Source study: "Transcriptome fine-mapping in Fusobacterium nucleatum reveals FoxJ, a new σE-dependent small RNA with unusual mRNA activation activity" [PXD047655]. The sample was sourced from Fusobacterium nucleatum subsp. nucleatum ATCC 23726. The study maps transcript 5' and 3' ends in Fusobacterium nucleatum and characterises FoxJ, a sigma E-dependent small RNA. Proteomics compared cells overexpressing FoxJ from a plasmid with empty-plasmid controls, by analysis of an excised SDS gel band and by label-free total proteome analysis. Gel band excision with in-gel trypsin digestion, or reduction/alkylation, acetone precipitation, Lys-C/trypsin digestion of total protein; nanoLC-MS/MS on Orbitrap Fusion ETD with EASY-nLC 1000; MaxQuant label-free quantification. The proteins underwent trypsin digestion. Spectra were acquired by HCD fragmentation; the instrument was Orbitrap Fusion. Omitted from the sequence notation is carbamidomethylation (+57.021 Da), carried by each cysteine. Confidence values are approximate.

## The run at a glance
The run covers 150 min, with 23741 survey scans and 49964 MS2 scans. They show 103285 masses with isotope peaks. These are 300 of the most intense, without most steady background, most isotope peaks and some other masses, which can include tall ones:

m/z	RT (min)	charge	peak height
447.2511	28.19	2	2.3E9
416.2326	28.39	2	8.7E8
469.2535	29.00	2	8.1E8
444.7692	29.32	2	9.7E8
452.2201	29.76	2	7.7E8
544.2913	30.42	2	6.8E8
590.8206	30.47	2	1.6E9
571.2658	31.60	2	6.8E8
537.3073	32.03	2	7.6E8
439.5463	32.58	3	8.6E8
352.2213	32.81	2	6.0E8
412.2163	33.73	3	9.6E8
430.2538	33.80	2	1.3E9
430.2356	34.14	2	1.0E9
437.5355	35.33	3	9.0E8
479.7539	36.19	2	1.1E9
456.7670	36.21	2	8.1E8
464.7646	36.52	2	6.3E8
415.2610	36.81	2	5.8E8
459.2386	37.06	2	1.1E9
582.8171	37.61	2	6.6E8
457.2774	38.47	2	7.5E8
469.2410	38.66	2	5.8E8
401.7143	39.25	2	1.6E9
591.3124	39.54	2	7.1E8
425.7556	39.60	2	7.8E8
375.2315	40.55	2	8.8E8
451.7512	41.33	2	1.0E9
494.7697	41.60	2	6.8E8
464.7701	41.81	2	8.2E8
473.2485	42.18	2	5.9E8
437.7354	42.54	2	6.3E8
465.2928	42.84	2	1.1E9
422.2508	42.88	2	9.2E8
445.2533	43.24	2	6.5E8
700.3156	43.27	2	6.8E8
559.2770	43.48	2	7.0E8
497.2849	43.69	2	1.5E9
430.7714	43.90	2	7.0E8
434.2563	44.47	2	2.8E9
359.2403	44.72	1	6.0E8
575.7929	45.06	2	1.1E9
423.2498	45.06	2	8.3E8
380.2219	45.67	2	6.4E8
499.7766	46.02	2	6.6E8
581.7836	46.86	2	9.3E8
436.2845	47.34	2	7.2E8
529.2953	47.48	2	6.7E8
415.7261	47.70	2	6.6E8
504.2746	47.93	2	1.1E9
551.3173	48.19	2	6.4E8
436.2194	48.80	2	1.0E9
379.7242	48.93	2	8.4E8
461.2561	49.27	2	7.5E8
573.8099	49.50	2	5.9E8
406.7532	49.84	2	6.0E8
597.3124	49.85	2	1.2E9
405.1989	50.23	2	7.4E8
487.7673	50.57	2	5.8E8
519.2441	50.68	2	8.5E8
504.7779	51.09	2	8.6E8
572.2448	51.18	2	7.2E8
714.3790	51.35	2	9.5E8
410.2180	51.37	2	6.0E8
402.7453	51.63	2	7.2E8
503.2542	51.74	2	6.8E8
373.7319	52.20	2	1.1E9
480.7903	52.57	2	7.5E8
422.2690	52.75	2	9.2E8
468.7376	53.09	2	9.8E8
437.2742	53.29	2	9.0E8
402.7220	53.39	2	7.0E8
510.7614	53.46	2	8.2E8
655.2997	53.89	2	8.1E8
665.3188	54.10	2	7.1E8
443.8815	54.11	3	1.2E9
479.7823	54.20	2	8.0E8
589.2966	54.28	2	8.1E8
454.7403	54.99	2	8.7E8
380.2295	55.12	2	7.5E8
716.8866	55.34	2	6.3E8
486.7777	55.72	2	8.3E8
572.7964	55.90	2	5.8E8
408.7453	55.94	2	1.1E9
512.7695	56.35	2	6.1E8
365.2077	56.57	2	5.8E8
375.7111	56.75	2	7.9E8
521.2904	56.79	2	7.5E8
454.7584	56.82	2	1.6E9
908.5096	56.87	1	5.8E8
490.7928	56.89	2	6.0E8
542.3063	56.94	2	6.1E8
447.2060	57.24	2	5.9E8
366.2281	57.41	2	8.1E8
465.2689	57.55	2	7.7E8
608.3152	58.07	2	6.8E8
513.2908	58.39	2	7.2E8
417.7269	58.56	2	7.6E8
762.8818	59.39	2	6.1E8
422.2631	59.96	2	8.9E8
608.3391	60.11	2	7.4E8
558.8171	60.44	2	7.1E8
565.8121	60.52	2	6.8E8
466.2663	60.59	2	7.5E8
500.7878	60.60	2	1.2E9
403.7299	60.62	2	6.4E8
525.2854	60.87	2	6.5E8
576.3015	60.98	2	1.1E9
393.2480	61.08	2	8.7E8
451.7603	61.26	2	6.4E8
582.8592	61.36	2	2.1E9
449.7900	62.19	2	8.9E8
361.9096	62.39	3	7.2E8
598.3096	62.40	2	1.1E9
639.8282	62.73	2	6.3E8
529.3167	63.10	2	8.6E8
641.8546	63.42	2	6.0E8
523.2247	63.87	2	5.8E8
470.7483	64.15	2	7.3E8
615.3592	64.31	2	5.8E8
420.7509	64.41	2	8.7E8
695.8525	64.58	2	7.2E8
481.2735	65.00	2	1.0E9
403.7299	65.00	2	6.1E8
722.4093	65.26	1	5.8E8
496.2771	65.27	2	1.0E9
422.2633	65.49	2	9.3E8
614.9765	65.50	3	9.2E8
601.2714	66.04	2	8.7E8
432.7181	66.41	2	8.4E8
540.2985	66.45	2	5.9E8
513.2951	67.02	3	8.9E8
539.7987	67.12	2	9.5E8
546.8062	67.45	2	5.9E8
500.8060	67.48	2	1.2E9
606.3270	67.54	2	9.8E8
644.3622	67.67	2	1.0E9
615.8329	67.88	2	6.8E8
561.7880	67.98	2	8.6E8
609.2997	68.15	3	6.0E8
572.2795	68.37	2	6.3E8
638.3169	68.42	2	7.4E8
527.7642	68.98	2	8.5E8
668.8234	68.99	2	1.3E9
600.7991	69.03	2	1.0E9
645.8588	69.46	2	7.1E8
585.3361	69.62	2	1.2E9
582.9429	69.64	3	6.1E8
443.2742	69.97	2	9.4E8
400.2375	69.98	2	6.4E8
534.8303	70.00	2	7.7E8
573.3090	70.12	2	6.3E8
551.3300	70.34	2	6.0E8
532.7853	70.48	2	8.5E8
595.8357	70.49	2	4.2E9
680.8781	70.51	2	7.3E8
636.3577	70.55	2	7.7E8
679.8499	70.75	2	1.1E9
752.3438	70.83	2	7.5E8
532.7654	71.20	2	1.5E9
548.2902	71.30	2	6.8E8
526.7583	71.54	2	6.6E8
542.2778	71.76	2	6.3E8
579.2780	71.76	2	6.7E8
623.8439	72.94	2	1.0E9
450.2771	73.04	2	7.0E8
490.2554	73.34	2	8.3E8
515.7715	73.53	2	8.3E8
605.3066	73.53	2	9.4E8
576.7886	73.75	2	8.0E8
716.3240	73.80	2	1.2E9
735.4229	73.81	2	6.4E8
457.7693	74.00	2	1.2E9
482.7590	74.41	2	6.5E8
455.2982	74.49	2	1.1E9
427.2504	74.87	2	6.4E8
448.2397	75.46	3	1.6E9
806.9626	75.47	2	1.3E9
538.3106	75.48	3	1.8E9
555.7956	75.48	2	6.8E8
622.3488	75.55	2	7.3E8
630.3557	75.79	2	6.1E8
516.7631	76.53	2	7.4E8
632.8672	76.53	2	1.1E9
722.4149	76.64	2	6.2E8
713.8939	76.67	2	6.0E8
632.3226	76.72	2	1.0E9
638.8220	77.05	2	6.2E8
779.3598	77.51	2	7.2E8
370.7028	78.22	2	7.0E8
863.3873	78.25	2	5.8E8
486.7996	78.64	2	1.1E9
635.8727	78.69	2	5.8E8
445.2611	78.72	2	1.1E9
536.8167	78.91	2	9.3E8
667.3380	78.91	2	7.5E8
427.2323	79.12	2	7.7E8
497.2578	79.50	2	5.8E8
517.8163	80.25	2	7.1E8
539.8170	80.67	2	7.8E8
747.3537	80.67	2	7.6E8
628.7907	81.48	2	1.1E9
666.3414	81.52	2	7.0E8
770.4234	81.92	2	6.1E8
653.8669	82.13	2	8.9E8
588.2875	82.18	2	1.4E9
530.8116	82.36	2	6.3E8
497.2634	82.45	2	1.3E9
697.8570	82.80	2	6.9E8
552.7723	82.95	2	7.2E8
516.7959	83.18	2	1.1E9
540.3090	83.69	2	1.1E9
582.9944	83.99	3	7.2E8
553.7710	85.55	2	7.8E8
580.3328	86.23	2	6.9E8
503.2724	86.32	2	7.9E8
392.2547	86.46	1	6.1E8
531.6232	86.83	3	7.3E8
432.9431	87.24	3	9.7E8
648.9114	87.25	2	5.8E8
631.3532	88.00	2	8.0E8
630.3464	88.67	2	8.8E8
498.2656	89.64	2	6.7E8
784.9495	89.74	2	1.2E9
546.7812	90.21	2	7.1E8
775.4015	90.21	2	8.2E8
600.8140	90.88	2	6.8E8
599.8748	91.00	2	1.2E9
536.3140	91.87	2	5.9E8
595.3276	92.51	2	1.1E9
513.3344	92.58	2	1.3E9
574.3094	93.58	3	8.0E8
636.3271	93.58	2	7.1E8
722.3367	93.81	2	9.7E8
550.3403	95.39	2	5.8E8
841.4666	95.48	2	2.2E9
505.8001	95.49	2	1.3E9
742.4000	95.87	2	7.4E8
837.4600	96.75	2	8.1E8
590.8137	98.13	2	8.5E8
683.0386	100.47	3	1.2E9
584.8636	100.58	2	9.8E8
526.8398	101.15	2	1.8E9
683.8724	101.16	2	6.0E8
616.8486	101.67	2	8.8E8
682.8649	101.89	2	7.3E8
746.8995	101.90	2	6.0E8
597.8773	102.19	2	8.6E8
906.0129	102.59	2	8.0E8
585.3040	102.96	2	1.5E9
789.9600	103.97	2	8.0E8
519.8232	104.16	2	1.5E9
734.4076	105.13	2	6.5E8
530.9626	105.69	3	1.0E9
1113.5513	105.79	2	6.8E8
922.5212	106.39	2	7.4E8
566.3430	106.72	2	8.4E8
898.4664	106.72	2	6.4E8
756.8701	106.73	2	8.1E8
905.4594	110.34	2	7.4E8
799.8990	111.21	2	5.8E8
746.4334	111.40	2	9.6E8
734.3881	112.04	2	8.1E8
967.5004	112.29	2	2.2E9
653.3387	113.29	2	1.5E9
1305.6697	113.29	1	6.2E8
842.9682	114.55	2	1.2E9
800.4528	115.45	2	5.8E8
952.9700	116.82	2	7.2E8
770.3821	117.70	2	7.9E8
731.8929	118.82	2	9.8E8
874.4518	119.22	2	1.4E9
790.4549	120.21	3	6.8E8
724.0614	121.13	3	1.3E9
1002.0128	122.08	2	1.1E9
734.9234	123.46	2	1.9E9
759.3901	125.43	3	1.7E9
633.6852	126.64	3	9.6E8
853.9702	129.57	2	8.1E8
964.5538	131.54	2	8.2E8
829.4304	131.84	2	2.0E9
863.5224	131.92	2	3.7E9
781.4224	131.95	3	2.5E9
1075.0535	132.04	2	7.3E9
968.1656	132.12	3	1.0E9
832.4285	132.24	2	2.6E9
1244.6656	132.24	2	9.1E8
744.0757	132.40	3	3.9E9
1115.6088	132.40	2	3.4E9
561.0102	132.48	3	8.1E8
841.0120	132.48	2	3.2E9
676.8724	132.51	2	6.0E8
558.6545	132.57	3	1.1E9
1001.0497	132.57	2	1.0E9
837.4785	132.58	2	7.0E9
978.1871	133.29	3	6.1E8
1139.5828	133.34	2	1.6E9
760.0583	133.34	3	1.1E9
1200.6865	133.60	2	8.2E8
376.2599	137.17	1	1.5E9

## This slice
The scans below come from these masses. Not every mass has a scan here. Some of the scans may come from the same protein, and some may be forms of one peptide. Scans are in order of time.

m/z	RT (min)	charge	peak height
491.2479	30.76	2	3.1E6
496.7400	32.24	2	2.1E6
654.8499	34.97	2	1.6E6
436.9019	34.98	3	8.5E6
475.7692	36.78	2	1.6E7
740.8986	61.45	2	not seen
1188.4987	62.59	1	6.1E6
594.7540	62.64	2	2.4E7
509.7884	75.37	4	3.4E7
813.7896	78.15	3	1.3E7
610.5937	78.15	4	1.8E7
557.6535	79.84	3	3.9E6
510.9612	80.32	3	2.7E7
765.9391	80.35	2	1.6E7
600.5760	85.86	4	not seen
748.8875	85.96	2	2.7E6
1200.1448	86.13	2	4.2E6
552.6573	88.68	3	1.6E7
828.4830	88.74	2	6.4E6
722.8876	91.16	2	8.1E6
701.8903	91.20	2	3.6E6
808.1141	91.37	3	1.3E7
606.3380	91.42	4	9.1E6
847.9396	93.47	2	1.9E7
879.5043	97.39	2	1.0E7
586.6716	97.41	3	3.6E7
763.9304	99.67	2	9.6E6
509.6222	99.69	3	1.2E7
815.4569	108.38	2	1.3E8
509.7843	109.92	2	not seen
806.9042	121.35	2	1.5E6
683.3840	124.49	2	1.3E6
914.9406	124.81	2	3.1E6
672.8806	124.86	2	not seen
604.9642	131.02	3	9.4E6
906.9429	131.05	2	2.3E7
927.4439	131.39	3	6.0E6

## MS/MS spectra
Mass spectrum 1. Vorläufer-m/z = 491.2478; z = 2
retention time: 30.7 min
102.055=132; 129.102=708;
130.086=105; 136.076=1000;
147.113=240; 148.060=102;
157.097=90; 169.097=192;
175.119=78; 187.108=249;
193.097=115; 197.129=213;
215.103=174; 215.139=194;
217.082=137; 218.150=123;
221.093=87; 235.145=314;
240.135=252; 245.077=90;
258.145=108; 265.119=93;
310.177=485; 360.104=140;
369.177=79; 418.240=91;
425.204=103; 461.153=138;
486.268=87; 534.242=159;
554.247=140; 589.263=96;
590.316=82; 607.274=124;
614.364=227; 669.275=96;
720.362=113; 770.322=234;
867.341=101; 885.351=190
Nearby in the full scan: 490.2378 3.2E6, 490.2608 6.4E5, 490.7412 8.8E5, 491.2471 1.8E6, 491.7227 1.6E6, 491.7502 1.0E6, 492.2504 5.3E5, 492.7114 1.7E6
Putative peptide: VYEATAEAK (good, 85%); something unlisted (speculative, 15%)
What each peak is: imm Y = 136.076, y1-H2O = 129.102, a2 = 235.145, y1 = 147.113, imm E = 102.055, y2 = 218.150, y1-NH3 = 130.086, y6 = 590.316

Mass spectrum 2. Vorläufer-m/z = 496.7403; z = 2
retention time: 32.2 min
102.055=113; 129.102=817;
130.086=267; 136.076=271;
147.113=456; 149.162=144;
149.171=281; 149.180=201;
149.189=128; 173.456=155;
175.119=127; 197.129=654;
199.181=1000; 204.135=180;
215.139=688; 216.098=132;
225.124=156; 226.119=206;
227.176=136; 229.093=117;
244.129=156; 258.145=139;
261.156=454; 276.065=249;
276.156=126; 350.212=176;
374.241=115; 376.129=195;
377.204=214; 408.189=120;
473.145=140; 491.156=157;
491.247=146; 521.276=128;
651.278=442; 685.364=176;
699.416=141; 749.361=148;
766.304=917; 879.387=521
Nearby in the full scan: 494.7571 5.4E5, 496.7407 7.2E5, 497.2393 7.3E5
Putative peptide: ILDCNTEK (firm, 99%)
What each peak is: a2 = 199.181, y6 = 766.304, y1-H2O = 129.102, y7 = 879.387, y1 = 147.113, y5 = 651.278, y1-NH3 = 130.086, y3 = 377.204, internal-CNT = 376.129, internal-DCNT = 491.156, y4 = 491.247, y2-H2O = 258.145, b2 = 227.176, y2 = 276.156, imm E = 102.055

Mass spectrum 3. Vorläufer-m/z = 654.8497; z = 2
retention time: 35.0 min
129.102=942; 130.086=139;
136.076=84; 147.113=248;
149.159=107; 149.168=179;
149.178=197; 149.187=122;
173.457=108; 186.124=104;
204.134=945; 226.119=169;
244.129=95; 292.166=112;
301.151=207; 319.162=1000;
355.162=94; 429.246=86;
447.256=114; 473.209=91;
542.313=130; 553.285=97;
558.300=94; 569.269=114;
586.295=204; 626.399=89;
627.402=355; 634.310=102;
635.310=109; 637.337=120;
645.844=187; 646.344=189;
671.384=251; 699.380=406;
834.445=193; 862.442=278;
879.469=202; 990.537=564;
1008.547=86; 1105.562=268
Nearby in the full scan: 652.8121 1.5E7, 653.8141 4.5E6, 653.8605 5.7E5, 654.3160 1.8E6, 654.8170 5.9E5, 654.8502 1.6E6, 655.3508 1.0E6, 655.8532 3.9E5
Putative peptide: SDRNLIYKN[Deamidated]GK (firm, 99%)
What each peak is: y3 = 319.162, y2 = 204.134, y1-H2O = 129.102, b8 = 990.537, b6 = 699.380, b7 = 862.442, b9 = 1105.562, a6 = 671.384, y1 = 147.113, y3-H2O = 301.151, b5 = 586.295, a7 = 834.445, p-H2O²⁺+i = 646.344, p-H2O²⁺ = 645.844, y1-NH3 = 130.086, y4 = 447.256, b5-NH3 = 569.269, internal-YK = 292.166, y2-H2O = 186.124, b9²⁺ = 553.285, internal-KN[Deamidated] = 244.129, a5 = 558.300, b4 = 473.209, y4-H2O = 429.246, imm Y = 136.076

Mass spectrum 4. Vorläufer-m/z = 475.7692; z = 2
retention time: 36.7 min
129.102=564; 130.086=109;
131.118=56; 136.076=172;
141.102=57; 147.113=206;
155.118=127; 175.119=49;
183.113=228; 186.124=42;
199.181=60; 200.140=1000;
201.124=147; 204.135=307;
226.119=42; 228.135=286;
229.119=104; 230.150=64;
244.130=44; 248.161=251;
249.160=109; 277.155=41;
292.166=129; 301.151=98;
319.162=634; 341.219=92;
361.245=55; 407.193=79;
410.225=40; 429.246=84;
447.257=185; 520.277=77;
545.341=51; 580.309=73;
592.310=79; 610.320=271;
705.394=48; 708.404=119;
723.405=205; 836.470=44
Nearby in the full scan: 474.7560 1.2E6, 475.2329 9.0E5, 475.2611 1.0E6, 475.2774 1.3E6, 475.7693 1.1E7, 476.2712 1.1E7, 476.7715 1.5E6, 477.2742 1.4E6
Compared with scan 3, this peptide measures about 358.16 Da lighter. The peaks in common include scan 3's y1, y2, y3 and y4. Shifted by that mass: scan 3's b5 to 228.135 (b2 here), b6 to 341.219 (b3 here).
Putative peptide: NLIYKN[Deamidated]GK (firm, 99%)
What each peak is: a2 = 200.140, y3 = 319.162, y1-H2O = 129.102, y2 = 204.135, b2 = 228.135, y5 = 610.320, y1 = 147.113, y6 = 723.405, y4 = 447.257, imm Y = 136.076, internal-YK = 292.166, internal-IY-CO = 249.160, y1-NH3 = 130.086, y3-H2O = 301.151, b3 = 341.219, y4-H2O = 429.246, internal-YKN[Deamidated] = 407.193, internal-IYKN[Deamidated] = 520.277, internal-KN[Deamidated] = 244.130, y2-H2O = 186.124, internal-IY = 277.155

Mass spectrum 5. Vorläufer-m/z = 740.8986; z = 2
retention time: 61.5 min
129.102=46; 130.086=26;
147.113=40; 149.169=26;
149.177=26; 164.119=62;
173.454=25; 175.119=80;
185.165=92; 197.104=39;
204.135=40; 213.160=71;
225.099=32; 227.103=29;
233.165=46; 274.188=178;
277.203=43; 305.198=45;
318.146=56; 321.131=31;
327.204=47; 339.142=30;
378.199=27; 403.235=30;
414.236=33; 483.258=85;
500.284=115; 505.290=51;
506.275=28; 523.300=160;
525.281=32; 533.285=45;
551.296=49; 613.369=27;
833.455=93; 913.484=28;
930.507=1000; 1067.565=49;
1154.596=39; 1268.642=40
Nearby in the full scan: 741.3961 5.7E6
Putative peptide: VINSHPGYIPEVR (firm, 99%)
What each peak is: y8 = 930.507, y2 = 274.188, a5 = 523.300, y4 = 500.284, y7 = 833.455, a2 = 185.165, y4-NH3 = 483.258, y1 = 175.119, b2 = 213.160, internal-PGY = 318.146, y9 = 1067.565, b5 = 551.296, b3 = 327.204, b5-H2O = 533.285, y11 = 1268.642, internal-SH-CO = 197.104, y10 = 1154.596, b4 = 414.236, y9-H2O²⁺ = 525.281, internal-SH = 225.099, internal-NSH-H2O = 321.131, internal-NSH = 339.142, y3 = 403.235, internal-PE = 227.103, y8-NH3 = 913.484, y5 = 613.369

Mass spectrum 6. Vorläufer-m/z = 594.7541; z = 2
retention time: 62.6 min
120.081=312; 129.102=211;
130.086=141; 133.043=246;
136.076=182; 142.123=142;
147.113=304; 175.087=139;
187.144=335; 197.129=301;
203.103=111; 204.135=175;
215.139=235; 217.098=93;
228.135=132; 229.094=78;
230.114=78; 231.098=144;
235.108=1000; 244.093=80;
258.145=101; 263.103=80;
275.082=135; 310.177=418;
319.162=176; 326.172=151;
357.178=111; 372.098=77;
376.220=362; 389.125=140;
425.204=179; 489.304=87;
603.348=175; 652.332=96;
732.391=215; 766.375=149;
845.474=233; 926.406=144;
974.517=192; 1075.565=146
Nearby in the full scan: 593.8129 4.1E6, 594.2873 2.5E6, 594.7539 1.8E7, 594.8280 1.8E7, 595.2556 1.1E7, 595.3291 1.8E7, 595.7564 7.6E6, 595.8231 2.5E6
Putative peptide: DFCNNLDYK (firm, 99%)
What each peak is: a2 = 235.108, y2 = 310.177, imm F = 120.081, y1 = 147.113, imm C(cam) = 133.043, y1-H2O = 129.102, imm Y = 136.076, y3 = 425.204, y6 = 766.375, y7 = 926.406, y1-NH3 = 130.086, internal-CNN = 389.125, y5 = 652.332, b2 = 263.103
Apparently also in the isolation window: ITELENITQK [z=2] - b2 = 215.139, y3 = 376.220, y4 = 489.304, y5 = 603.348, y6 = 732.391, y7 = 845.474, y8 = 974.517, y9 = 1075.565

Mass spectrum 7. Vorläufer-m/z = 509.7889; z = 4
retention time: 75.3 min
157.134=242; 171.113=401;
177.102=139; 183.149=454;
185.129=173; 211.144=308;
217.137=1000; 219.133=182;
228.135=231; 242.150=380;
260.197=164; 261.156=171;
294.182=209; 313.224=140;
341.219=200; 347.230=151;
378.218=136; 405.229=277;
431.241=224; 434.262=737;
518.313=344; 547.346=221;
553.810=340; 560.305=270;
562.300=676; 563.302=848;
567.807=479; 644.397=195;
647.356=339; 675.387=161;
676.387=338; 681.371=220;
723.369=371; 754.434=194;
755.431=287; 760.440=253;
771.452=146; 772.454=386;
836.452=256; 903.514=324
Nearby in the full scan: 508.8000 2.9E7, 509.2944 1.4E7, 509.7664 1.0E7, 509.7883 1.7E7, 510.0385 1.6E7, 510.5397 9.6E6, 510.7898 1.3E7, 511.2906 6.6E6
Putative peptide: PLYEHRPQLINQISSIK (good, 90%)
What each peak is: y4 = 434.262, b9²⁺ = 567.807, a2 = 183.149, b2 = 211.144, b14-H2O²⁺ = 836.452, y5 = 547.346, b11²⁺ = 681.371, internal-LIN = 341.219, y2 = 260.197, y3 = 347.230

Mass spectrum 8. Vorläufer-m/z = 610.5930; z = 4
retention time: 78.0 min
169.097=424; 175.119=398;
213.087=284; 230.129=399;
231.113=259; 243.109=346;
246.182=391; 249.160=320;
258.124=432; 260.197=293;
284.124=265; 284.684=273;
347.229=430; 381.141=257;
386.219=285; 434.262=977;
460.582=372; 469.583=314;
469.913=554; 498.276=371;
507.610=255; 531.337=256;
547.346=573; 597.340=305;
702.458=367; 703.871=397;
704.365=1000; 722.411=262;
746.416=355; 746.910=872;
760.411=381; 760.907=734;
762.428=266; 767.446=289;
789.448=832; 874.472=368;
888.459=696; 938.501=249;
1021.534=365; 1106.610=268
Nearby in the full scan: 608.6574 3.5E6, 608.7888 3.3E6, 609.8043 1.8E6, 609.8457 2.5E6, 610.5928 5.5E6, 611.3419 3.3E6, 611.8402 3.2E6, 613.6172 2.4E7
Compared with scan 7, this peptide measures about 403.22 Da heavier. Shared peaks include that scan's y2, y3, y4 and y5.
Putative peptide: QFKPLYEHRPQLINQISSIK (good, 90%)
What each peak is: b11-NH3²⁺ = 704.365, y4 = 434.262, y7 = 789.448, b12-NH3²⁺ = 760.907, b7-H2O = 888.459, y5 = 547.346, b2-H2O = 258.124, y3 = 347.229, b11-H2O²⁺ = 703.871, b6-NH3 = 760.411, b14-NH3²⁺ = 874.472, internal-NQ = 243.109, b5-NH3 = 597.340, y2 = 260.197, y13²⁺ = 767.446, b3-H2O = 386.219, b15-NH3²⁺ = 938.501

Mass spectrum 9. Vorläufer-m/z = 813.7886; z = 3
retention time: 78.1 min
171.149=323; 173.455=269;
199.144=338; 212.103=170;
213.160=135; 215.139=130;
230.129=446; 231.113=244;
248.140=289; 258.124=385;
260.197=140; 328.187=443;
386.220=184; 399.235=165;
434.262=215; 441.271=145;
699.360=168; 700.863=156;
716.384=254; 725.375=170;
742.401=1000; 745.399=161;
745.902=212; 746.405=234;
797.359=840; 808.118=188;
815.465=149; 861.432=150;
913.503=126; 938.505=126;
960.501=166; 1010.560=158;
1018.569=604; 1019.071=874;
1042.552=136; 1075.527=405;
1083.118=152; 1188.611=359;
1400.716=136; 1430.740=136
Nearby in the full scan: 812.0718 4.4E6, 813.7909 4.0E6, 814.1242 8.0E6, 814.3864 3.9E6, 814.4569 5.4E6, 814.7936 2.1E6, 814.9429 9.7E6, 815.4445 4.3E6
Putative peptide: QFKPLYEHRPQLINQISSIK (tentative, 60%); something unlisted (tentative, 40%)
What each peak is: y17²⁺+i = 1019.071, y17²⁺ = 1018.569, b2-H2O = 258.124, a2 = 248.140, y4 = 434.262, p-NH3³⁺ = 808.118, b3-H2O = 386.220, y2 = 260.197, y15²⁺ = 913.503, b15-NH3²⁺ = 938.505

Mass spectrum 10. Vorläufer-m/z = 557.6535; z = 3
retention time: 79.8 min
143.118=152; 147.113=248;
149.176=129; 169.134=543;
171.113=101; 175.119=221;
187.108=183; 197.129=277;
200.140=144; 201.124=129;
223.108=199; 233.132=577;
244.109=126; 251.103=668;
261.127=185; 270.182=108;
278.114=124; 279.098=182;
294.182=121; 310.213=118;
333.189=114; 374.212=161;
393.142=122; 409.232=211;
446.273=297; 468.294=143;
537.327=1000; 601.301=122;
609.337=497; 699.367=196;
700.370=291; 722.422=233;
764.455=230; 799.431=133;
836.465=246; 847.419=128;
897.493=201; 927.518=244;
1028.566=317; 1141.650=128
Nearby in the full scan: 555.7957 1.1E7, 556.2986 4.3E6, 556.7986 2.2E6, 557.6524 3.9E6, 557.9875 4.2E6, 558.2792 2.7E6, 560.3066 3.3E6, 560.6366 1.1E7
Putative peptide: M[Oxidation]LIGVLTYNIPHRK (firm, 99%)
What each peak is: y4 = 537.327, a2 = 233.132, y8 = 1028.566, b2-CH4SO = 197.129, y1 = 147.113, y7 = 927.518, y6 = 764.455, b2 = 261.127, b3 = 374.212, y9 = 1141.650, b3-CH4SO = 310.213, internal-IGV = 270.182

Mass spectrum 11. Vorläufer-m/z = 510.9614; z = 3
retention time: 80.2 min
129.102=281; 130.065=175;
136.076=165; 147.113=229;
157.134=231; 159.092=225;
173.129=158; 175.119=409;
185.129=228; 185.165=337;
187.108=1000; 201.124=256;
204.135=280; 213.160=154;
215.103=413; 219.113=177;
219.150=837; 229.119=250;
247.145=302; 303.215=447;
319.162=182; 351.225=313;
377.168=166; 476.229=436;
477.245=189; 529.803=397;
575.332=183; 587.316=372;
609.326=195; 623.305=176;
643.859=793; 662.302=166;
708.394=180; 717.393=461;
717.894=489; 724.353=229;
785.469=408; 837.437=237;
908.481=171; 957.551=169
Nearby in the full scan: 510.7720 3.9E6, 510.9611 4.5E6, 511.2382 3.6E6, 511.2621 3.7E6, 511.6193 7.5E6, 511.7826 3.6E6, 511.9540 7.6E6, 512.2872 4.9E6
Putative peptide: DVIVFATPLHYKK (good, 90%)
What each peak is: a2 = 187.108, b2 = 215.103, y6 = 785.469, y1-H2O = 129.102, y1 = 147.113, y4 = 575.332, y8 = 957.551, imm Y = 136.076

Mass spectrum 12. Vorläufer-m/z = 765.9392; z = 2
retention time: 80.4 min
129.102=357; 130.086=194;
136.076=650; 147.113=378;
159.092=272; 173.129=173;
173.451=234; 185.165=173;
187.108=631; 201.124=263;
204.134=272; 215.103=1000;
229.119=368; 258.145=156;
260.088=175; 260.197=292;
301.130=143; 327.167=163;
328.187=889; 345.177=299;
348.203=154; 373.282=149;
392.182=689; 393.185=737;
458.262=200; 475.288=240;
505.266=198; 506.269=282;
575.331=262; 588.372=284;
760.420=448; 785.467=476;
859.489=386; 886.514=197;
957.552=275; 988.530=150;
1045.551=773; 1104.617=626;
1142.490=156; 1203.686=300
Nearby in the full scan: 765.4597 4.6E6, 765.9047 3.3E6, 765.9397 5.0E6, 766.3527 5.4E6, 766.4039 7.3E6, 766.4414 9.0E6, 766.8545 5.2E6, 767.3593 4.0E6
Same neutral mass as scan 11, in a different charge state and at about the same time. Recurring here: scan 11's b2, y1, y4, y6 and y8.
Putative peptide: DVIVFATPLHYKK (firm, 99%)
What each peak is: b2 = 215.103, b3 = 328.187, imm Y = 136.076, a2 = 187.108, y9 = 1104.617, y6 = 785.467, y1 = 147.113, y1-H2O = 129.102, y10 = 1203.686, y8 = 957.552, y4 = 575.331, y7 = 886.514, y1-NH3 = 130.086, internal-PLH = 348.203, internal-HY = 301.130

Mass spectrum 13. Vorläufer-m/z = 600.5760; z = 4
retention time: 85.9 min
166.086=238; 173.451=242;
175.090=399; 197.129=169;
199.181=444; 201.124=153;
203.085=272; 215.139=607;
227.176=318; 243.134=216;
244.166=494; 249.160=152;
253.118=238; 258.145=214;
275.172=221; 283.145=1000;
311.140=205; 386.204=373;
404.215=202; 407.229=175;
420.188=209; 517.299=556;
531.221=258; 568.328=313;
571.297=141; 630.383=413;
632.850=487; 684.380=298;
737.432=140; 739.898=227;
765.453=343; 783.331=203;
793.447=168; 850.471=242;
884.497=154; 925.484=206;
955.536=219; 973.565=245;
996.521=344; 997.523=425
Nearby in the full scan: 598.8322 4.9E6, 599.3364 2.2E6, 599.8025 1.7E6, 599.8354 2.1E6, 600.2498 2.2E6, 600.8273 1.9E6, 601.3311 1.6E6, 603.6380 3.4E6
Putative peptide: KIGVTTHLIGDEVDAGYIIEQK (good, 90%)
What each peak is: y4 = 517.299, b12²⁺ = 632.850, y5 = 630.383, y3-H2O = 386.204, b11²⁺ = 568.328, y7 = 850.471, b14²⁺ = 739.898, y2 = 275.172, y2-NH3 = 258.145, y3 = 404.215, y6 = 793.447, b7 = 737.432

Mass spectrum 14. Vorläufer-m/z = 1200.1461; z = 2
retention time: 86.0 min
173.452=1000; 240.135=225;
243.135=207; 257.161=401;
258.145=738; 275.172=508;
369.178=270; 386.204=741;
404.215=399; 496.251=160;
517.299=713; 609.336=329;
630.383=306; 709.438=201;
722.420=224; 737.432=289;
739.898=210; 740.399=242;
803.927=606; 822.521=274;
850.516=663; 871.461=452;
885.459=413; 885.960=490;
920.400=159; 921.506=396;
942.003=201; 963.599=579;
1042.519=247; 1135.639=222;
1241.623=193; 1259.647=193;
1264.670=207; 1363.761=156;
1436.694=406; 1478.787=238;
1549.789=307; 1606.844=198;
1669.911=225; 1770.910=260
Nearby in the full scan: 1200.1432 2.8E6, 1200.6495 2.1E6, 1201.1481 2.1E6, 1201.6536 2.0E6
Same neutral mass as scan 13, in a different charge state and at about the same time. Recurring here: that scan's b7, b14²⁺, y2, y3, y4 and y5.
Putative peptide: KIGVTTHLIGDEVDAGYIIEQK (firm, 99%)
What each peak is: y3-H2O = 386.204, y2-NH3 = 258.145, y4 = 517.299, b8 = 850.516, b16²⁺ = 803.927, b9 = 963.599, y2 = 275.172, b17²⁺+i = 885.960, b17²⁺ = 885.459, y13 = 1436.694, y2-H2O = 257.161, y3 = 404.215, y8 = 921.506, y14 = 1549.789, y5 = 630.383, b7 = 737.432, a8 = 822.521, b14²⁺+i = 740.399, b14 = 1478.787, b11 = 1135.639, b14²⁺ = 739.898, internal-IE = 243.135, b18²⁺ = 942.003, a7 = 709.438, b16 = 1606.844, b13 = 1363.761

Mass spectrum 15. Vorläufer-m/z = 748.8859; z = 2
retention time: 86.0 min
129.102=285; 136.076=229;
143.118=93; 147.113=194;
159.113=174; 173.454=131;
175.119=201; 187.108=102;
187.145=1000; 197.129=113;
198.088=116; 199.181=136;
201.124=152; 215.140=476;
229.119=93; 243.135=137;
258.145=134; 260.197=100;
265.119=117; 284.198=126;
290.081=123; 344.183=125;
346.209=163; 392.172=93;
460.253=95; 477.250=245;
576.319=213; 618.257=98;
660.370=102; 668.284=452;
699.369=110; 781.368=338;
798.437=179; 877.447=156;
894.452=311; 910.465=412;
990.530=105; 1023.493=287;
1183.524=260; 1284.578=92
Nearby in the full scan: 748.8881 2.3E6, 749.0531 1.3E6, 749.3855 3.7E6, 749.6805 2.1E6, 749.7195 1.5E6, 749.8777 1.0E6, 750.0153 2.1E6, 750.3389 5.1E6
Putative peptide: TIEYLCETNIIK (firm, 99%)
What each peak is: a2 = 187.145, b2 = 215.140, y1-H2O = 129.102, imm Y = 136.076, y1 = 147.113, y7 = 877.447, b3 = 344.183, b2-H2O = 197.129, y8 = 990.530, y2 = 260.197
Apparently also in the isolation window: LDKLDNVVSVDDGDAIVMAQK [z=3] - b2 = 229.119, y3 = 346.209, y4 = 477.250, y5 = 576.319, b6 = 699.369, b7 = 798.437

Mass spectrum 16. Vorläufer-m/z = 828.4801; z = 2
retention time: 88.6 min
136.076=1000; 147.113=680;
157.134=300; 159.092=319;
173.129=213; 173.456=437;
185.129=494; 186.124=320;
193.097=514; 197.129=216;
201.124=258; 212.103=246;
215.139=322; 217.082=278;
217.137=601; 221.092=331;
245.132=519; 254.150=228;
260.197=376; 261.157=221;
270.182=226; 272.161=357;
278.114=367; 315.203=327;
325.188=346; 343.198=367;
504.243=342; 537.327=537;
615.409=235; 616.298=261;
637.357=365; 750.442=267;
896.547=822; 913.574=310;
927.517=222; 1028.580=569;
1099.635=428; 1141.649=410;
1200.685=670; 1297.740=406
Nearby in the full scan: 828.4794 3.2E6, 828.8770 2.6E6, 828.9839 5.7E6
Putative peptide: MLIGVLTYNIPHRK as its M+1 isotope (firm, 99%)
What each peak is: imm Y = 136.076, y1 = 147.113, a2 = 217.137, y4 = 537.327, b2 = 245.132, y9 = 1141.649, y11 = 1297.740, internal-NIP = 325.188, internal-IGV = 270.182, y7 = 927.517

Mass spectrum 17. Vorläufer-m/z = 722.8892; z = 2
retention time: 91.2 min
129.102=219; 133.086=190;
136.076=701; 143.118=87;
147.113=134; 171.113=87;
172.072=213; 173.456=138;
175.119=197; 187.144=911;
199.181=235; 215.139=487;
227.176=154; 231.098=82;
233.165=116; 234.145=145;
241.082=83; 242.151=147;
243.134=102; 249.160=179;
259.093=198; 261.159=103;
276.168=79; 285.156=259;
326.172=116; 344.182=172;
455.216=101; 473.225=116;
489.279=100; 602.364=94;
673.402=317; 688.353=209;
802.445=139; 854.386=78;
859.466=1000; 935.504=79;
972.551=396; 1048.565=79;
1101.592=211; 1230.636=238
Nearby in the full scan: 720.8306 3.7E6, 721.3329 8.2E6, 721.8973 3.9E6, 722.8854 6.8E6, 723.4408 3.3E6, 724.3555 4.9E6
Putative peptide: TLEEIGEALNVTR (firm, 99%)
What each peak is: y8 = 859.466, a2 = 187.144, b2 = 215.139, y9 = 972.551, y6 = 673.402, y11 = 1230.636, y10 = 1101.592, internal-EE = 259.093, y1 = 175.119, b3 = 344.182, y7 = 802.445, b4 = 473.225, b3-H2O = 326.172, internal-LE = 243.134, b4-H2O = 455.216, y4 = 489.279, y5 = 602.364, internal-IG = 171.113, internal-IG-CO = 143.118, internal-EE-H2O = 241.082, internal-EE-CO = 231.098, y2 = 276.168

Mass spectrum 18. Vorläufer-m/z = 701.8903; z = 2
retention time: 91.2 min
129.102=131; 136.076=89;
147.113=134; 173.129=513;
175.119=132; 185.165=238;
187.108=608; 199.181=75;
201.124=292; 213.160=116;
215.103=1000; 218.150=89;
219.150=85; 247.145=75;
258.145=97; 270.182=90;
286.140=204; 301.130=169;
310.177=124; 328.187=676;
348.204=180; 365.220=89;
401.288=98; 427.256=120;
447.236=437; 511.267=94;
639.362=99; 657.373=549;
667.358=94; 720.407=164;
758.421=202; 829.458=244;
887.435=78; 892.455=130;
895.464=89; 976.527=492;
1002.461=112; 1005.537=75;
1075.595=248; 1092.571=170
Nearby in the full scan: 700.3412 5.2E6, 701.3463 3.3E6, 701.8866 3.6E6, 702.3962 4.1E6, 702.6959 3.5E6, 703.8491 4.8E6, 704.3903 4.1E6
Against scan 11, this peptide measures about 128.10 Da lighter. Shared peaks include that scan's b2 and y1. Shifted by that mass: scan 11's y4 to 447.236 (y3 here), y6 to 657.373 (y5 here), y8 to 829.458 (y7 here).
Putative peptide: DVIVFATPLHYK (firm, 99%)
What each peak is: b2 = 215.103, b3 = 328.187, a2 = 187.108, y5 = 657.373, y8 = 976.527, y3 = 447.236, y9 = 1075.595, y7 = 829.458, internal-VI-CO = 185.165, y6 = 758.421, internal-PLH = 348.204, internal-HY = 301.130, y1 = 147.113, y1-H2O = 129.102, y2 = 310.177, b4 = 427.256, internal-VI = 213.160, internal-PLHY = 511.267, imm Y = 136.076, internal-VF-CO = 219.150, internal-VF = 247.145

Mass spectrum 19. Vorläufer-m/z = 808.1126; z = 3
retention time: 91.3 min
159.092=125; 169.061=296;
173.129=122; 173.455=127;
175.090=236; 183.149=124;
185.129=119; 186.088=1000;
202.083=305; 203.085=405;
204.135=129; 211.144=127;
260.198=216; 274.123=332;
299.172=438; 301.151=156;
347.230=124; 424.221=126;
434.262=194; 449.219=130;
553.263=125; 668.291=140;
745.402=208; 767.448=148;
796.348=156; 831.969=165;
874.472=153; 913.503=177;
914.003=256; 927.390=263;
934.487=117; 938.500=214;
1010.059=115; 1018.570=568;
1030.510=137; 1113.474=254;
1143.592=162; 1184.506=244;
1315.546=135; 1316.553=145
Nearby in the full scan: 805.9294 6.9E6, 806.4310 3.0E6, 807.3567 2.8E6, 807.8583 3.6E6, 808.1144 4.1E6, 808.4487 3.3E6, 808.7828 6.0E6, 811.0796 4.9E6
Against scan 8, this peptide measures about 17.03 Da lighter. Recurring here: that scan's y2, y3, y4 and y13²⁺.
Putative peptide: [Gln->pyro-Glu]-QFKPLYEHRPQLINQISSIK (good, 90%)
What each peak is: y17²⁺ = 1018.570, b5²⁺ = 299.172, y15²⁺+i = 914.003, y2 = 260.198, b15²⁺ = 938.500, y4 = 434.262, y15²⁺ = 913.503, y14²⁺ = 831.969, b14²⁺ = 874.472, y13²⁺ = 767.448, y3 = 347.230, y17-NH3²⁺ = 1010.059

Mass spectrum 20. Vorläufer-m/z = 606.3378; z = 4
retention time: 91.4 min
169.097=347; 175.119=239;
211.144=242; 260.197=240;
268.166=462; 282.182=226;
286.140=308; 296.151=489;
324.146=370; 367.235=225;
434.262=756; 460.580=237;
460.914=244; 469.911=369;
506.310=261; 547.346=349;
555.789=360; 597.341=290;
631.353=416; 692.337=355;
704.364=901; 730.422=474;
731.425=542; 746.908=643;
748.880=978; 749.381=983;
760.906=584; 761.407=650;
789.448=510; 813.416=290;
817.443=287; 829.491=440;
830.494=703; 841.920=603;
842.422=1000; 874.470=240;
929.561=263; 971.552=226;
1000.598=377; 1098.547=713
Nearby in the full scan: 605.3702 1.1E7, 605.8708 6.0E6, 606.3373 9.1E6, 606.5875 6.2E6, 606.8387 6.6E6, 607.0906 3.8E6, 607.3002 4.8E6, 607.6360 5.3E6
The same neutral mass as scan 19, at another charge and at about the same time. Recurring here: that scan's b14²⁺, y2 and y4.
Putative peptide: [Gln->pyro-Glu]-QFKPLYEHRPQLINQISSIK (good, 90%)
What each peak is: b11²⁺ = 704.364, y4 = 434.262, b12²⁺+i = 761.407, b12²⁺ = 760.906, y7 = 789.448, b11³⁺ = 469.911, y5 = 547.346, b5 = 597.341, b13²⁺ = 817.443, y2 = 260.197, b14²⁺ = 874.470

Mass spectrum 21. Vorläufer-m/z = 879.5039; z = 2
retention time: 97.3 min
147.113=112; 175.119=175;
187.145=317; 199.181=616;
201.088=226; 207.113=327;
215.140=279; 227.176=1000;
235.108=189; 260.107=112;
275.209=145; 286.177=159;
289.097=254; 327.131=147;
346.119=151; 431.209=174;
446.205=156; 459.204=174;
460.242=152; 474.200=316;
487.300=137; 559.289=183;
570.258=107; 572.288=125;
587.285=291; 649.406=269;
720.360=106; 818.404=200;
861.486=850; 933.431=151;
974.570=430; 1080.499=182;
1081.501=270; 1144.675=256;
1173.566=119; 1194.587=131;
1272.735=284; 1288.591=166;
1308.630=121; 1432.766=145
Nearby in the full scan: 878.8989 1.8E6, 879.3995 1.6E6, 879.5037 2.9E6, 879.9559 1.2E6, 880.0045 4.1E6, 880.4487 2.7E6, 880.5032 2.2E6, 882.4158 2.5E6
Putative peptide: ILVCGAGILPDNFIKK (firm, 99%)
What each peak is: b2 = 227.176, y7 = 861.486, a2 = 199.181, y8 = 974.570, internal-PDNF = 474.200, internal-PDNFI = 587.285, y12 = 1272.735, y5 = 649.406, y10 = 1144.675, internal-CGA = 289.097, internal-CGAG = 346.119, internal-PDN = 327.131, y13 = 1432.766, y2 = 275.209, y1 = 147.113, internal-VC = 260.107
Apparently also in the isolation window: TLAYNLFDSEDNVVR [z=2] - y1 = 175.119, b2 = 215.140, b3 = 286.177, y4 = 487.300, y7 = 818.404, y8 = 933.431, y9 = 1080.499

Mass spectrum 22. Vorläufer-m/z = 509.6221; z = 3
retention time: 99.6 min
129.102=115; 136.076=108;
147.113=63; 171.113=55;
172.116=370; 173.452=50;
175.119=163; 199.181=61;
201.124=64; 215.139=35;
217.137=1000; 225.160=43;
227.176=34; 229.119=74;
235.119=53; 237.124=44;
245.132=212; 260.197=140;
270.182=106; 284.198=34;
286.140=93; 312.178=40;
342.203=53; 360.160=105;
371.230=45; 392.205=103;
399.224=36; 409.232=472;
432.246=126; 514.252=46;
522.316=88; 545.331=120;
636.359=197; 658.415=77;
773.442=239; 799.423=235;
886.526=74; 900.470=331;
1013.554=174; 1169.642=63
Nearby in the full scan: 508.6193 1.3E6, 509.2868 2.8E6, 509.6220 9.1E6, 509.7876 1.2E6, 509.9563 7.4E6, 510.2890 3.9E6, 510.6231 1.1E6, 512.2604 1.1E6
Putative peptide: MLIGVLTYNIPHR (firm, 99%)
What each peak is: a2 = 217.137, y3 = 409.232, y7 = 900.470, y6 = 799.423, b2 = 245.132, y5 = 636.359, y8 = 1013.554, y1 = 175.119, imm Y = 136.076, internal-IGV = 270.182, y3-NH3 = 392.205, y4 = 522.316, y10 = 1169.642, internal-LI-CO = 199.181, internal-IG = 171.113, internal-PH = 235.119, internal-GVLT = 371.230, y2 = 312.178, internal-LT = 215.139, internal-LI = 227.176, internal-LIG = 284.198
Apparently also in the isolation window: MLDIIGDLK [z=2] - y1 = 147.113, y2 = 260.197, b3 = 360.160, y4 = 432.246, y5 = 545.331, y6 = 658.415, y7 = 773.442, y8 = 886.526

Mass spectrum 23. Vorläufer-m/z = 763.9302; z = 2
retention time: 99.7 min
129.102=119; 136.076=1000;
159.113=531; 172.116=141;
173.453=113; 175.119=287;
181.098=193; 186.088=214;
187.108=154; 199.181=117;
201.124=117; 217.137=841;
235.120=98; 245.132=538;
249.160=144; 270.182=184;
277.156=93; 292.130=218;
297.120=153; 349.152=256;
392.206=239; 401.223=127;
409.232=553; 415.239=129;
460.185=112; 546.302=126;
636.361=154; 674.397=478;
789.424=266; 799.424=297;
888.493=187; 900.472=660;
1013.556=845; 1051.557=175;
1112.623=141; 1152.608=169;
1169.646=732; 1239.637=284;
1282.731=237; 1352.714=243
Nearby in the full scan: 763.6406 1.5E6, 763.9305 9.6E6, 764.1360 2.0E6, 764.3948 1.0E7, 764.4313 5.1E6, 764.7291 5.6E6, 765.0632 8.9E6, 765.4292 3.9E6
The same neutral mass as scan 22, at another charge and at about the same time. Shared peaks include scan 22's b2, y1, y3, y5, y6, y7, y8 and y10.
Putative peptide: MLIGVLTYNIPHR (firm, 99%)
What each peak is: imm Y = 136.076, y8 = 1013.556, a2 = 217.137, y10 = 1169.646, y7 = 900.472, y3 = 409.232, b2 = 245.132, y6 = 799.424, y1 = 175.119, y3-NH3 = 392.206, y11 = 1282.731, internal-IGV = 270.182, y5 = 636.361, y9 = 1112.623, b4 = 415.239, internal-PH = 235.120
Apparently also in the isolation window: SVYQGQYILSTYVDGSLNRK [z=3] - b2 = 187.108, y6 = 674.397, y7 = 789.424, y8 = 888.493, y9 = 1051.557, y10 = 1152.608, y11 = 1239.637, y12 = 1352.714

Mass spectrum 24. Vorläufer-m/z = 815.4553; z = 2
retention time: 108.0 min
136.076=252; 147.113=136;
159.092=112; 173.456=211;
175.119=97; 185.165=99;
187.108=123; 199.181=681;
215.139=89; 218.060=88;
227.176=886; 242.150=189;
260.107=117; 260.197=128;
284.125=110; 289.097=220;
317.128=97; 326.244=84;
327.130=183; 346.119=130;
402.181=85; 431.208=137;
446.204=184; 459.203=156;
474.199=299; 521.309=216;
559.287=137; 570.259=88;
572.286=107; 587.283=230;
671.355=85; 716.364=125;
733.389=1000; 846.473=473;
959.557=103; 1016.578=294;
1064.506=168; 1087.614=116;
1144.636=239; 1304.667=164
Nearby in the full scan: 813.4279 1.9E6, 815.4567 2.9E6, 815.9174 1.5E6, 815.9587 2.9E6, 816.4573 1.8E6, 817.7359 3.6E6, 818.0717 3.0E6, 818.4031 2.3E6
Relative to scan 21, this peptide measures about 128.10 Da lighter. Recurring here: scan 21's b2 and y1. Moved by the same mass: scan 21's y5 to 521.309 (y4 here), y7 to 733.389 (y6 here), y8 to 846.473 (y7 here), y10 to 1016.578 (y9 here), y12 to 1144.636 (y11 here).
Putative peptide: ILVCGAGILPDNFIK (firm, 99%)
What each peak is: y6 = 733.389, b2 = 227.176, a2 = 199.181, y7 = 846.473, internal-PDNF = 474.199, y9 = 1016.578, y11 = 1144.636, internal-PDNFI = 587.283, internal-CGA = 289.097, y4 = 521.309, internal-AGI = 242.150, internal-PDN = 327.130, y12 = 1304.667, y1 = 147.113, internal-CGAG = 346.119, y2 = 260.197, y6-NH3 = 716.364, internal-VC = 260.107, y10 = 1087.614, y8 = 959.557, internal-VCG = 317.128, internal-CG = 218.060, b7 = 671.355, b3 = 326.244

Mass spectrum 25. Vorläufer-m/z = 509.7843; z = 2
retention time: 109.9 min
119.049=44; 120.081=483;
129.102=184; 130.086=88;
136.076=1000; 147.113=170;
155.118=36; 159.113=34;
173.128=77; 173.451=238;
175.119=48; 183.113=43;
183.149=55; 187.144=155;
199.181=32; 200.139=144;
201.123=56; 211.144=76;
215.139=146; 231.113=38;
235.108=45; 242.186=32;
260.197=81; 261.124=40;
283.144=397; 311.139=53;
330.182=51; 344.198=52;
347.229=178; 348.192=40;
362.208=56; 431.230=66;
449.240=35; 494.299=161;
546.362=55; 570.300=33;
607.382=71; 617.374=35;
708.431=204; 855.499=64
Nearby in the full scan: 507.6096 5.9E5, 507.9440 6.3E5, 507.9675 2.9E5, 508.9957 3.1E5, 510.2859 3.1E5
Putative peptide: YFTLFSLK (firm, 99%)
What each peak is: imm Y = 136.076, imm F = 120.081, a2 = 283.144, y6 = 708.431, y1-H2O = 129.102, y3 = 347.229, y1 = 147.113, y4 = 494.299, internal-TL-CO = 187.144, internal-TL = 215.139, y1-NH3 = 130.086, y2 = 260.197, internal-SL-CO = 173.128, y5 = 607.382, y7 = 855.499, internal-SL = 201.123, internal-FTL = 362.208, b2 = 311.139, internal-FTL-H2O = 344.198, internal-LFS-H2O = 330.182, internal-FS = 235.108, internal-SL-H2O = 183.113, internal-LFS = 348.192, internal-TLFS = 449.240, y2-H2O = 242.186

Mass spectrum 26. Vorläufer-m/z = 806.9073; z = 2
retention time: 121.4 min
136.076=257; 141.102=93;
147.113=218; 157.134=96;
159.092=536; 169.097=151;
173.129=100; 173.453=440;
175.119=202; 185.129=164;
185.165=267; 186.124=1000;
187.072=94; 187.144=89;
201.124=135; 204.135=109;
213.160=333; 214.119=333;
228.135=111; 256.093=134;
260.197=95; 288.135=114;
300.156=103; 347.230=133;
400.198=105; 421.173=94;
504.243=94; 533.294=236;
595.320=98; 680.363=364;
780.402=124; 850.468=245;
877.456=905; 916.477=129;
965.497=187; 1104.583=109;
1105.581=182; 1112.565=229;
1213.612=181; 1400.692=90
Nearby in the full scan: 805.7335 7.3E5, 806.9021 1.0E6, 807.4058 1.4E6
Putative peptide: NVWTFDGIFGESLK (firm, 99%)
What each peak is: a2 = 186.124, imm W = 159.092, y6 = 680.363, b2 = 214.119, y8 = 850.468, y5 = 533.294, y10 = 1112.565, y1 = 147.113, y9 = 965.497, y11 = 1213.612, internal-SL = 201.124, y3 = 347.230, internal-WT = 288.135, b3 = 400.198, internal-SL-CO = 173.129, y2 = 260.197, internal-TFDG = 421.173, internal-GE = 187.072

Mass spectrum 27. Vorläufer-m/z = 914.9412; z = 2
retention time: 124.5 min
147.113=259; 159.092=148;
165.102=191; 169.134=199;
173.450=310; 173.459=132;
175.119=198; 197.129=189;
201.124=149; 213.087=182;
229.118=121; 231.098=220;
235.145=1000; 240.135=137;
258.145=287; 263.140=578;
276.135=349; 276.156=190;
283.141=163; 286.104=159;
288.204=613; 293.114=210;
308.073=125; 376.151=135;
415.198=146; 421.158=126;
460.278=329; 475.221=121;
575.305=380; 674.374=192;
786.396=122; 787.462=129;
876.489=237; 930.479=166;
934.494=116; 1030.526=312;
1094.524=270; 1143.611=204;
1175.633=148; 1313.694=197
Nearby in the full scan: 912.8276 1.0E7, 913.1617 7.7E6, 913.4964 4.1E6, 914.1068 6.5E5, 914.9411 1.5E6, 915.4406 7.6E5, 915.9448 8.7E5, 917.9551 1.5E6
Putative peptide: VYETEICM[Oxidation]LVDAIEK (firm, 99%)
What each peak is: a2 = 235.145, b2 = 263.140, y5 = 575.305, y4 = 460.278, y9-CH4SO = 1030.526, y2-H2O = 258.145, y9 = 1094.524, y1 = 147.113, internal-ET = 231.098, internal-YE = 293.114, y10-CH4SO = 1143.611, y6 = 674.374, y2 = 276.156, internal-ET-H2O = 213.087, y7 = 787.462, internal-ICM[Oxidation] = 421.158, internal-CM[Oxidation] = 308.073, b4-H2O = 475.221, y8 = 934.494

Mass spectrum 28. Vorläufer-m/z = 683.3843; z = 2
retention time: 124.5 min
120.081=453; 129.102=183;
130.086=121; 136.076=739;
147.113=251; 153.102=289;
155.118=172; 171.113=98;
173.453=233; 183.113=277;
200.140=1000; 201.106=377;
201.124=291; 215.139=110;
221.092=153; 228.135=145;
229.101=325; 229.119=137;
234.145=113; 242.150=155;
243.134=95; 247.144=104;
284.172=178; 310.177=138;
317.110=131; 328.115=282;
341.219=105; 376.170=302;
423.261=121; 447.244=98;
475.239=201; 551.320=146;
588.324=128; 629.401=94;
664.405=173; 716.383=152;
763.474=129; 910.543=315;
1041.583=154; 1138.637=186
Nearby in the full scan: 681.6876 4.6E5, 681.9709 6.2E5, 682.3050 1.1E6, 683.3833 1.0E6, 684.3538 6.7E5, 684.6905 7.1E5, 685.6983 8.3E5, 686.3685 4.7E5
Putative peptide: NLPMFVLQLYK (firm, 99%)
What each peak is: a2 = 200.140, imm Y = 136.076, imm F = 120.081, internal-PM-CO = 201.106, internal-PM = 229.101, y7 = 910.543, internal-PMF = 376.170, y1 = 147.113, internal-PMFV = 475.239, y9 = 1138.637, y1-H2O = 129.102, y5 = 664.405, internal-LQ = 242.150, y8 = 1041.583, internal-PMFVLQ = 716.383, y4 = 551.320, b2 = 228.135, y2 = 310.177, y6 = 763.474, internal-PMFVL = 588.324, y1-NH3 = 130.086, y3 = 423.261, internal-VLQ = 341.219, internal-FV = 247.144

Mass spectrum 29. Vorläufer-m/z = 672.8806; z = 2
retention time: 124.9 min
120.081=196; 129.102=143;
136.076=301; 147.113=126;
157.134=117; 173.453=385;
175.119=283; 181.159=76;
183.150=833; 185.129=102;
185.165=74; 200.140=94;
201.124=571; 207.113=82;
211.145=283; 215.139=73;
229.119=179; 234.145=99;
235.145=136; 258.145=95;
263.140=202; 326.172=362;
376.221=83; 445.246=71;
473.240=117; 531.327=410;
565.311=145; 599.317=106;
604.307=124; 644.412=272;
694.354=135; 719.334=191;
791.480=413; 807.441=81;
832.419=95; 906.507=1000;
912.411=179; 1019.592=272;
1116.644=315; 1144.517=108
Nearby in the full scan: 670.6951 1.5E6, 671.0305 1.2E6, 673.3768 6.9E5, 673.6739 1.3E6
Putative peptide: DIPIDFLGLSVR (firm, 99%)
What each peak is: y8 = 906.507, internal-IP-CO = 183.150, a2 = 201.124, y7 = 791.480, y5 = 531.327, b3 = 326.172, y10 = 1116.644, internal-IP = 211.145, y1 = 175.119, y9 = 1019.592, y6 = 644.412, imm F = 120.081, b2 = 229.119, internal-PIDF = 473.240, internal-GLS = 258.145, y8-NH3²⁺ = 445.246

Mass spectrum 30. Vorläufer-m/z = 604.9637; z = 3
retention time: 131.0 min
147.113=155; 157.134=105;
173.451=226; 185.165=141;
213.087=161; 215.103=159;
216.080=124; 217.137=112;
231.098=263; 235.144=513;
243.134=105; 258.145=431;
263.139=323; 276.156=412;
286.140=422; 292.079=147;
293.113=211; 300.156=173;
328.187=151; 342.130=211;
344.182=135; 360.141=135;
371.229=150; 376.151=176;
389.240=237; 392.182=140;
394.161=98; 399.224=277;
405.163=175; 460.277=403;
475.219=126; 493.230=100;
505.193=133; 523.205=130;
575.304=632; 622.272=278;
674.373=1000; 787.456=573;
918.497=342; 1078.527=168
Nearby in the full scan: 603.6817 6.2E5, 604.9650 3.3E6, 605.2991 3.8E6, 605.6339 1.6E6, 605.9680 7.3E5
Relative to scan 27, this peptide measures about 16.00 Da lighter. The peaks in common include scan 27's b2, y1, y2, y4, y5, y6 and y7. Moved by the same mass: scan 27's y8 to 918.497, y9 to 1078.527.
Putative peptide: VYETEICMLVDAIEK (firm, 99%)
What each peak is: y6 = 674.373, y5 = 575.304, y7 = 787.456, a2 = 235.144, y2-H2O = 258.145, internal-VDA = 286.140, y2 = 276.156, y4 = 460.277, y8 = 918.497, b2 = 263.139, b5 = 622.272, internal-LVDA = 399.224, internal-ET = 231.098, y3 = 389.240, internal-ETE-H2O = 342.130, internal-YE = 293.113, internal-YET-H2O = 376.151, internal-ICM = 405.163, internal-DAI = 300.156, y9 = 1078.527, internal-ET-H2O = 213.087, internal-VD = 215.103, y1 = 147.113, internal-LVD = 328.187, y3-H2O = 371.229, internal-CM = 292.079, b3 = 392.182, internal-ETE = 360.141, internal-TEI = 344.182, internal-YETE = 523.205, b4-H2O = 475.219, internal-EI = 243.134, b4 = 493.230, internal-YET = 394.161

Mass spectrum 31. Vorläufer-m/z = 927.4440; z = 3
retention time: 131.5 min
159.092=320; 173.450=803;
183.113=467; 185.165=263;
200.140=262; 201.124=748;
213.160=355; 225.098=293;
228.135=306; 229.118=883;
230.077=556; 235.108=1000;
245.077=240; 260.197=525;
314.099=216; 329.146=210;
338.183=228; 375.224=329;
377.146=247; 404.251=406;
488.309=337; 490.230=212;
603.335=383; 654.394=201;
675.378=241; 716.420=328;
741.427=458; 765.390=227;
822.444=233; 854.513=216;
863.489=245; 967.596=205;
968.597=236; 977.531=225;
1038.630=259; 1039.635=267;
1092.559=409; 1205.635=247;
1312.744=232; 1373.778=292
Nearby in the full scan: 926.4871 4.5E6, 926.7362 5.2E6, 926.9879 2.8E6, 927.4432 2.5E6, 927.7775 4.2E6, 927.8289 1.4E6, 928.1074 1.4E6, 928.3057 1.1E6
Putative peptide: DFCNNLDYKYELIDNFLDIDLK (good, 90%)
What each peak is: a2 = 235.108, y2 = 260.197, y9 = 1092.559, y5 = 603.335, y4 = 488.309, y3 = 375.224, y6 = 716.420, internal-DNF = 377.146, y10 = 1205.635, y7 = 863.489, y8 = 977.531, internal-IDNF = 490.230

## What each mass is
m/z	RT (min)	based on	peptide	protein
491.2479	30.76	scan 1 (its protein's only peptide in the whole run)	VYEATAEAK	FMN-binding domain protein (D5RAR3) (rests on one peptide)
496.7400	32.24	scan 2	ILDCNTEK	Bacterial RNA polymerase, alpha chain domain protein (D5RF07)
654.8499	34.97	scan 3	SDRNLIYKN[Deamidated]GK	purN
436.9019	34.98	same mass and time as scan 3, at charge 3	SDRNLIYKN[Deamidated]GK	purN
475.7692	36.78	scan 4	NLIYKN[Deamidated]GK	purN
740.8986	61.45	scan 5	VINSHPGYIPEVR	purN
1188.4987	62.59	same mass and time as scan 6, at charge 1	DFCNNLDYK	purN
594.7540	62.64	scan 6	DFCNNLDYK	purN
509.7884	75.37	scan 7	PLYEHRPQLINQISSIK	purN
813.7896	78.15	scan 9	QFKPLYEHRPQLINQISSIK (uncertain)	purN, if the peptide is right
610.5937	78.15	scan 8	QFKPLYEHRPQLINQISSIK	purN
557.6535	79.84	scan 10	M[Oxidation]LIGVLTYNIPHRK	purN
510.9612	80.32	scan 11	DVIVFATPLHYKK	purN
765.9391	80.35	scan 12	DVIVFATPLHYKK	purN
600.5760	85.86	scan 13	KIGVTTHLIGDEVDAGYIIEQK	purN
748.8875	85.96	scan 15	TIEYLCETNIIK	Bacterial RNA polymerase, alpha chain domain protein (D5RF07)
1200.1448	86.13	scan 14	KIGVTTHLIGDEVDAGYIIEQK	purN
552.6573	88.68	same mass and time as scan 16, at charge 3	MLIGVLTYNIPHRK as its M+1 isotope	purN
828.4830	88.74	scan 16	MLIGVLTYNIPHRK as its M+1 isotope	purN
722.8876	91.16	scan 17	TLEEIGEALNVTR	Bacterial RNA polymerase, alpha chain domain protein (D5RF07)
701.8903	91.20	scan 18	DVIVFATPLHYK	purN
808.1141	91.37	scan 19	[Gln->pyro-Glu]-QFKPLYEHRPQLINQISSIK	purN
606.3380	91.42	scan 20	[Gln->pyro-Glu]-QFKPLYEHRPQLINQISSIK	purN
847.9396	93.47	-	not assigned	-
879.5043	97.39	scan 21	ILVCGAGILPDNFIKK	purN
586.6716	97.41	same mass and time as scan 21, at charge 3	ILVCGAGILPDNFIKK	purN
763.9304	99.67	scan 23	MLIGVLTYNIPHR	purN
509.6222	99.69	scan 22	MLIGVLTYNIPHR	purN
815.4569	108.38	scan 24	ILVCGAGILPDNFIK	purN
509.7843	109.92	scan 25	YFTLFSLK	Bacterial RNA polymerase, alpha chain domain protein (D5RF07)
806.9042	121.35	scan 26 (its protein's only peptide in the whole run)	NVWTFDGIFGESLK	Transporter, gluconate:H+ symporter family (D5RAG4) (rests on one peptide)
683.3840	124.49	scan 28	NLPMFVLQLYK	Bacterial RNA polymerase, alpha chain domain protein (D5RF07)
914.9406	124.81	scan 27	VYETEICM[Oxidation]LVDAIEK	purN
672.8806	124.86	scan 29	DIPIDFLGLSVR	Bacterial RNA polymerase, alpha chain domain protein (D5RF07)
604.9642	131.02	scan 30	VYETEICMLVDAIEK	purN
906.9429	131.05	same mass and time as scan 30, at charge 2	VYETEICMLVDAIEK	purN
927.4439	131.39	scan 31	DFCNNLDYKYELIDNFLDIDLK	purN

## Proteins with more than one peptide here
- Scans 2, 15, 17, 25, 28 and 29: 6 peptides of Bacterial RNA polymerase, alpha chain domain protein (HMPREF0397_1792, D5RF07). These scans cover residues 161-172, 252-259, 339-350, 388-400, 799-809 and 856-863 of its 979 residues.
- Scans 3, 4, 5, 6, 7, 8, 10, 11, 12, 13, 14, 16, 18, 19, 20, 21, 22, 23, 24, 27, 30 and 31: 15 peptides of phosphoribosylglycinamide formyltransferase 1 (purN, D5RFG8). These scans cover residues 1-14, 29-83, 88-103, 106-118, 132-153 and 170-195 of its 220 residues. Scan 9 may belong here too.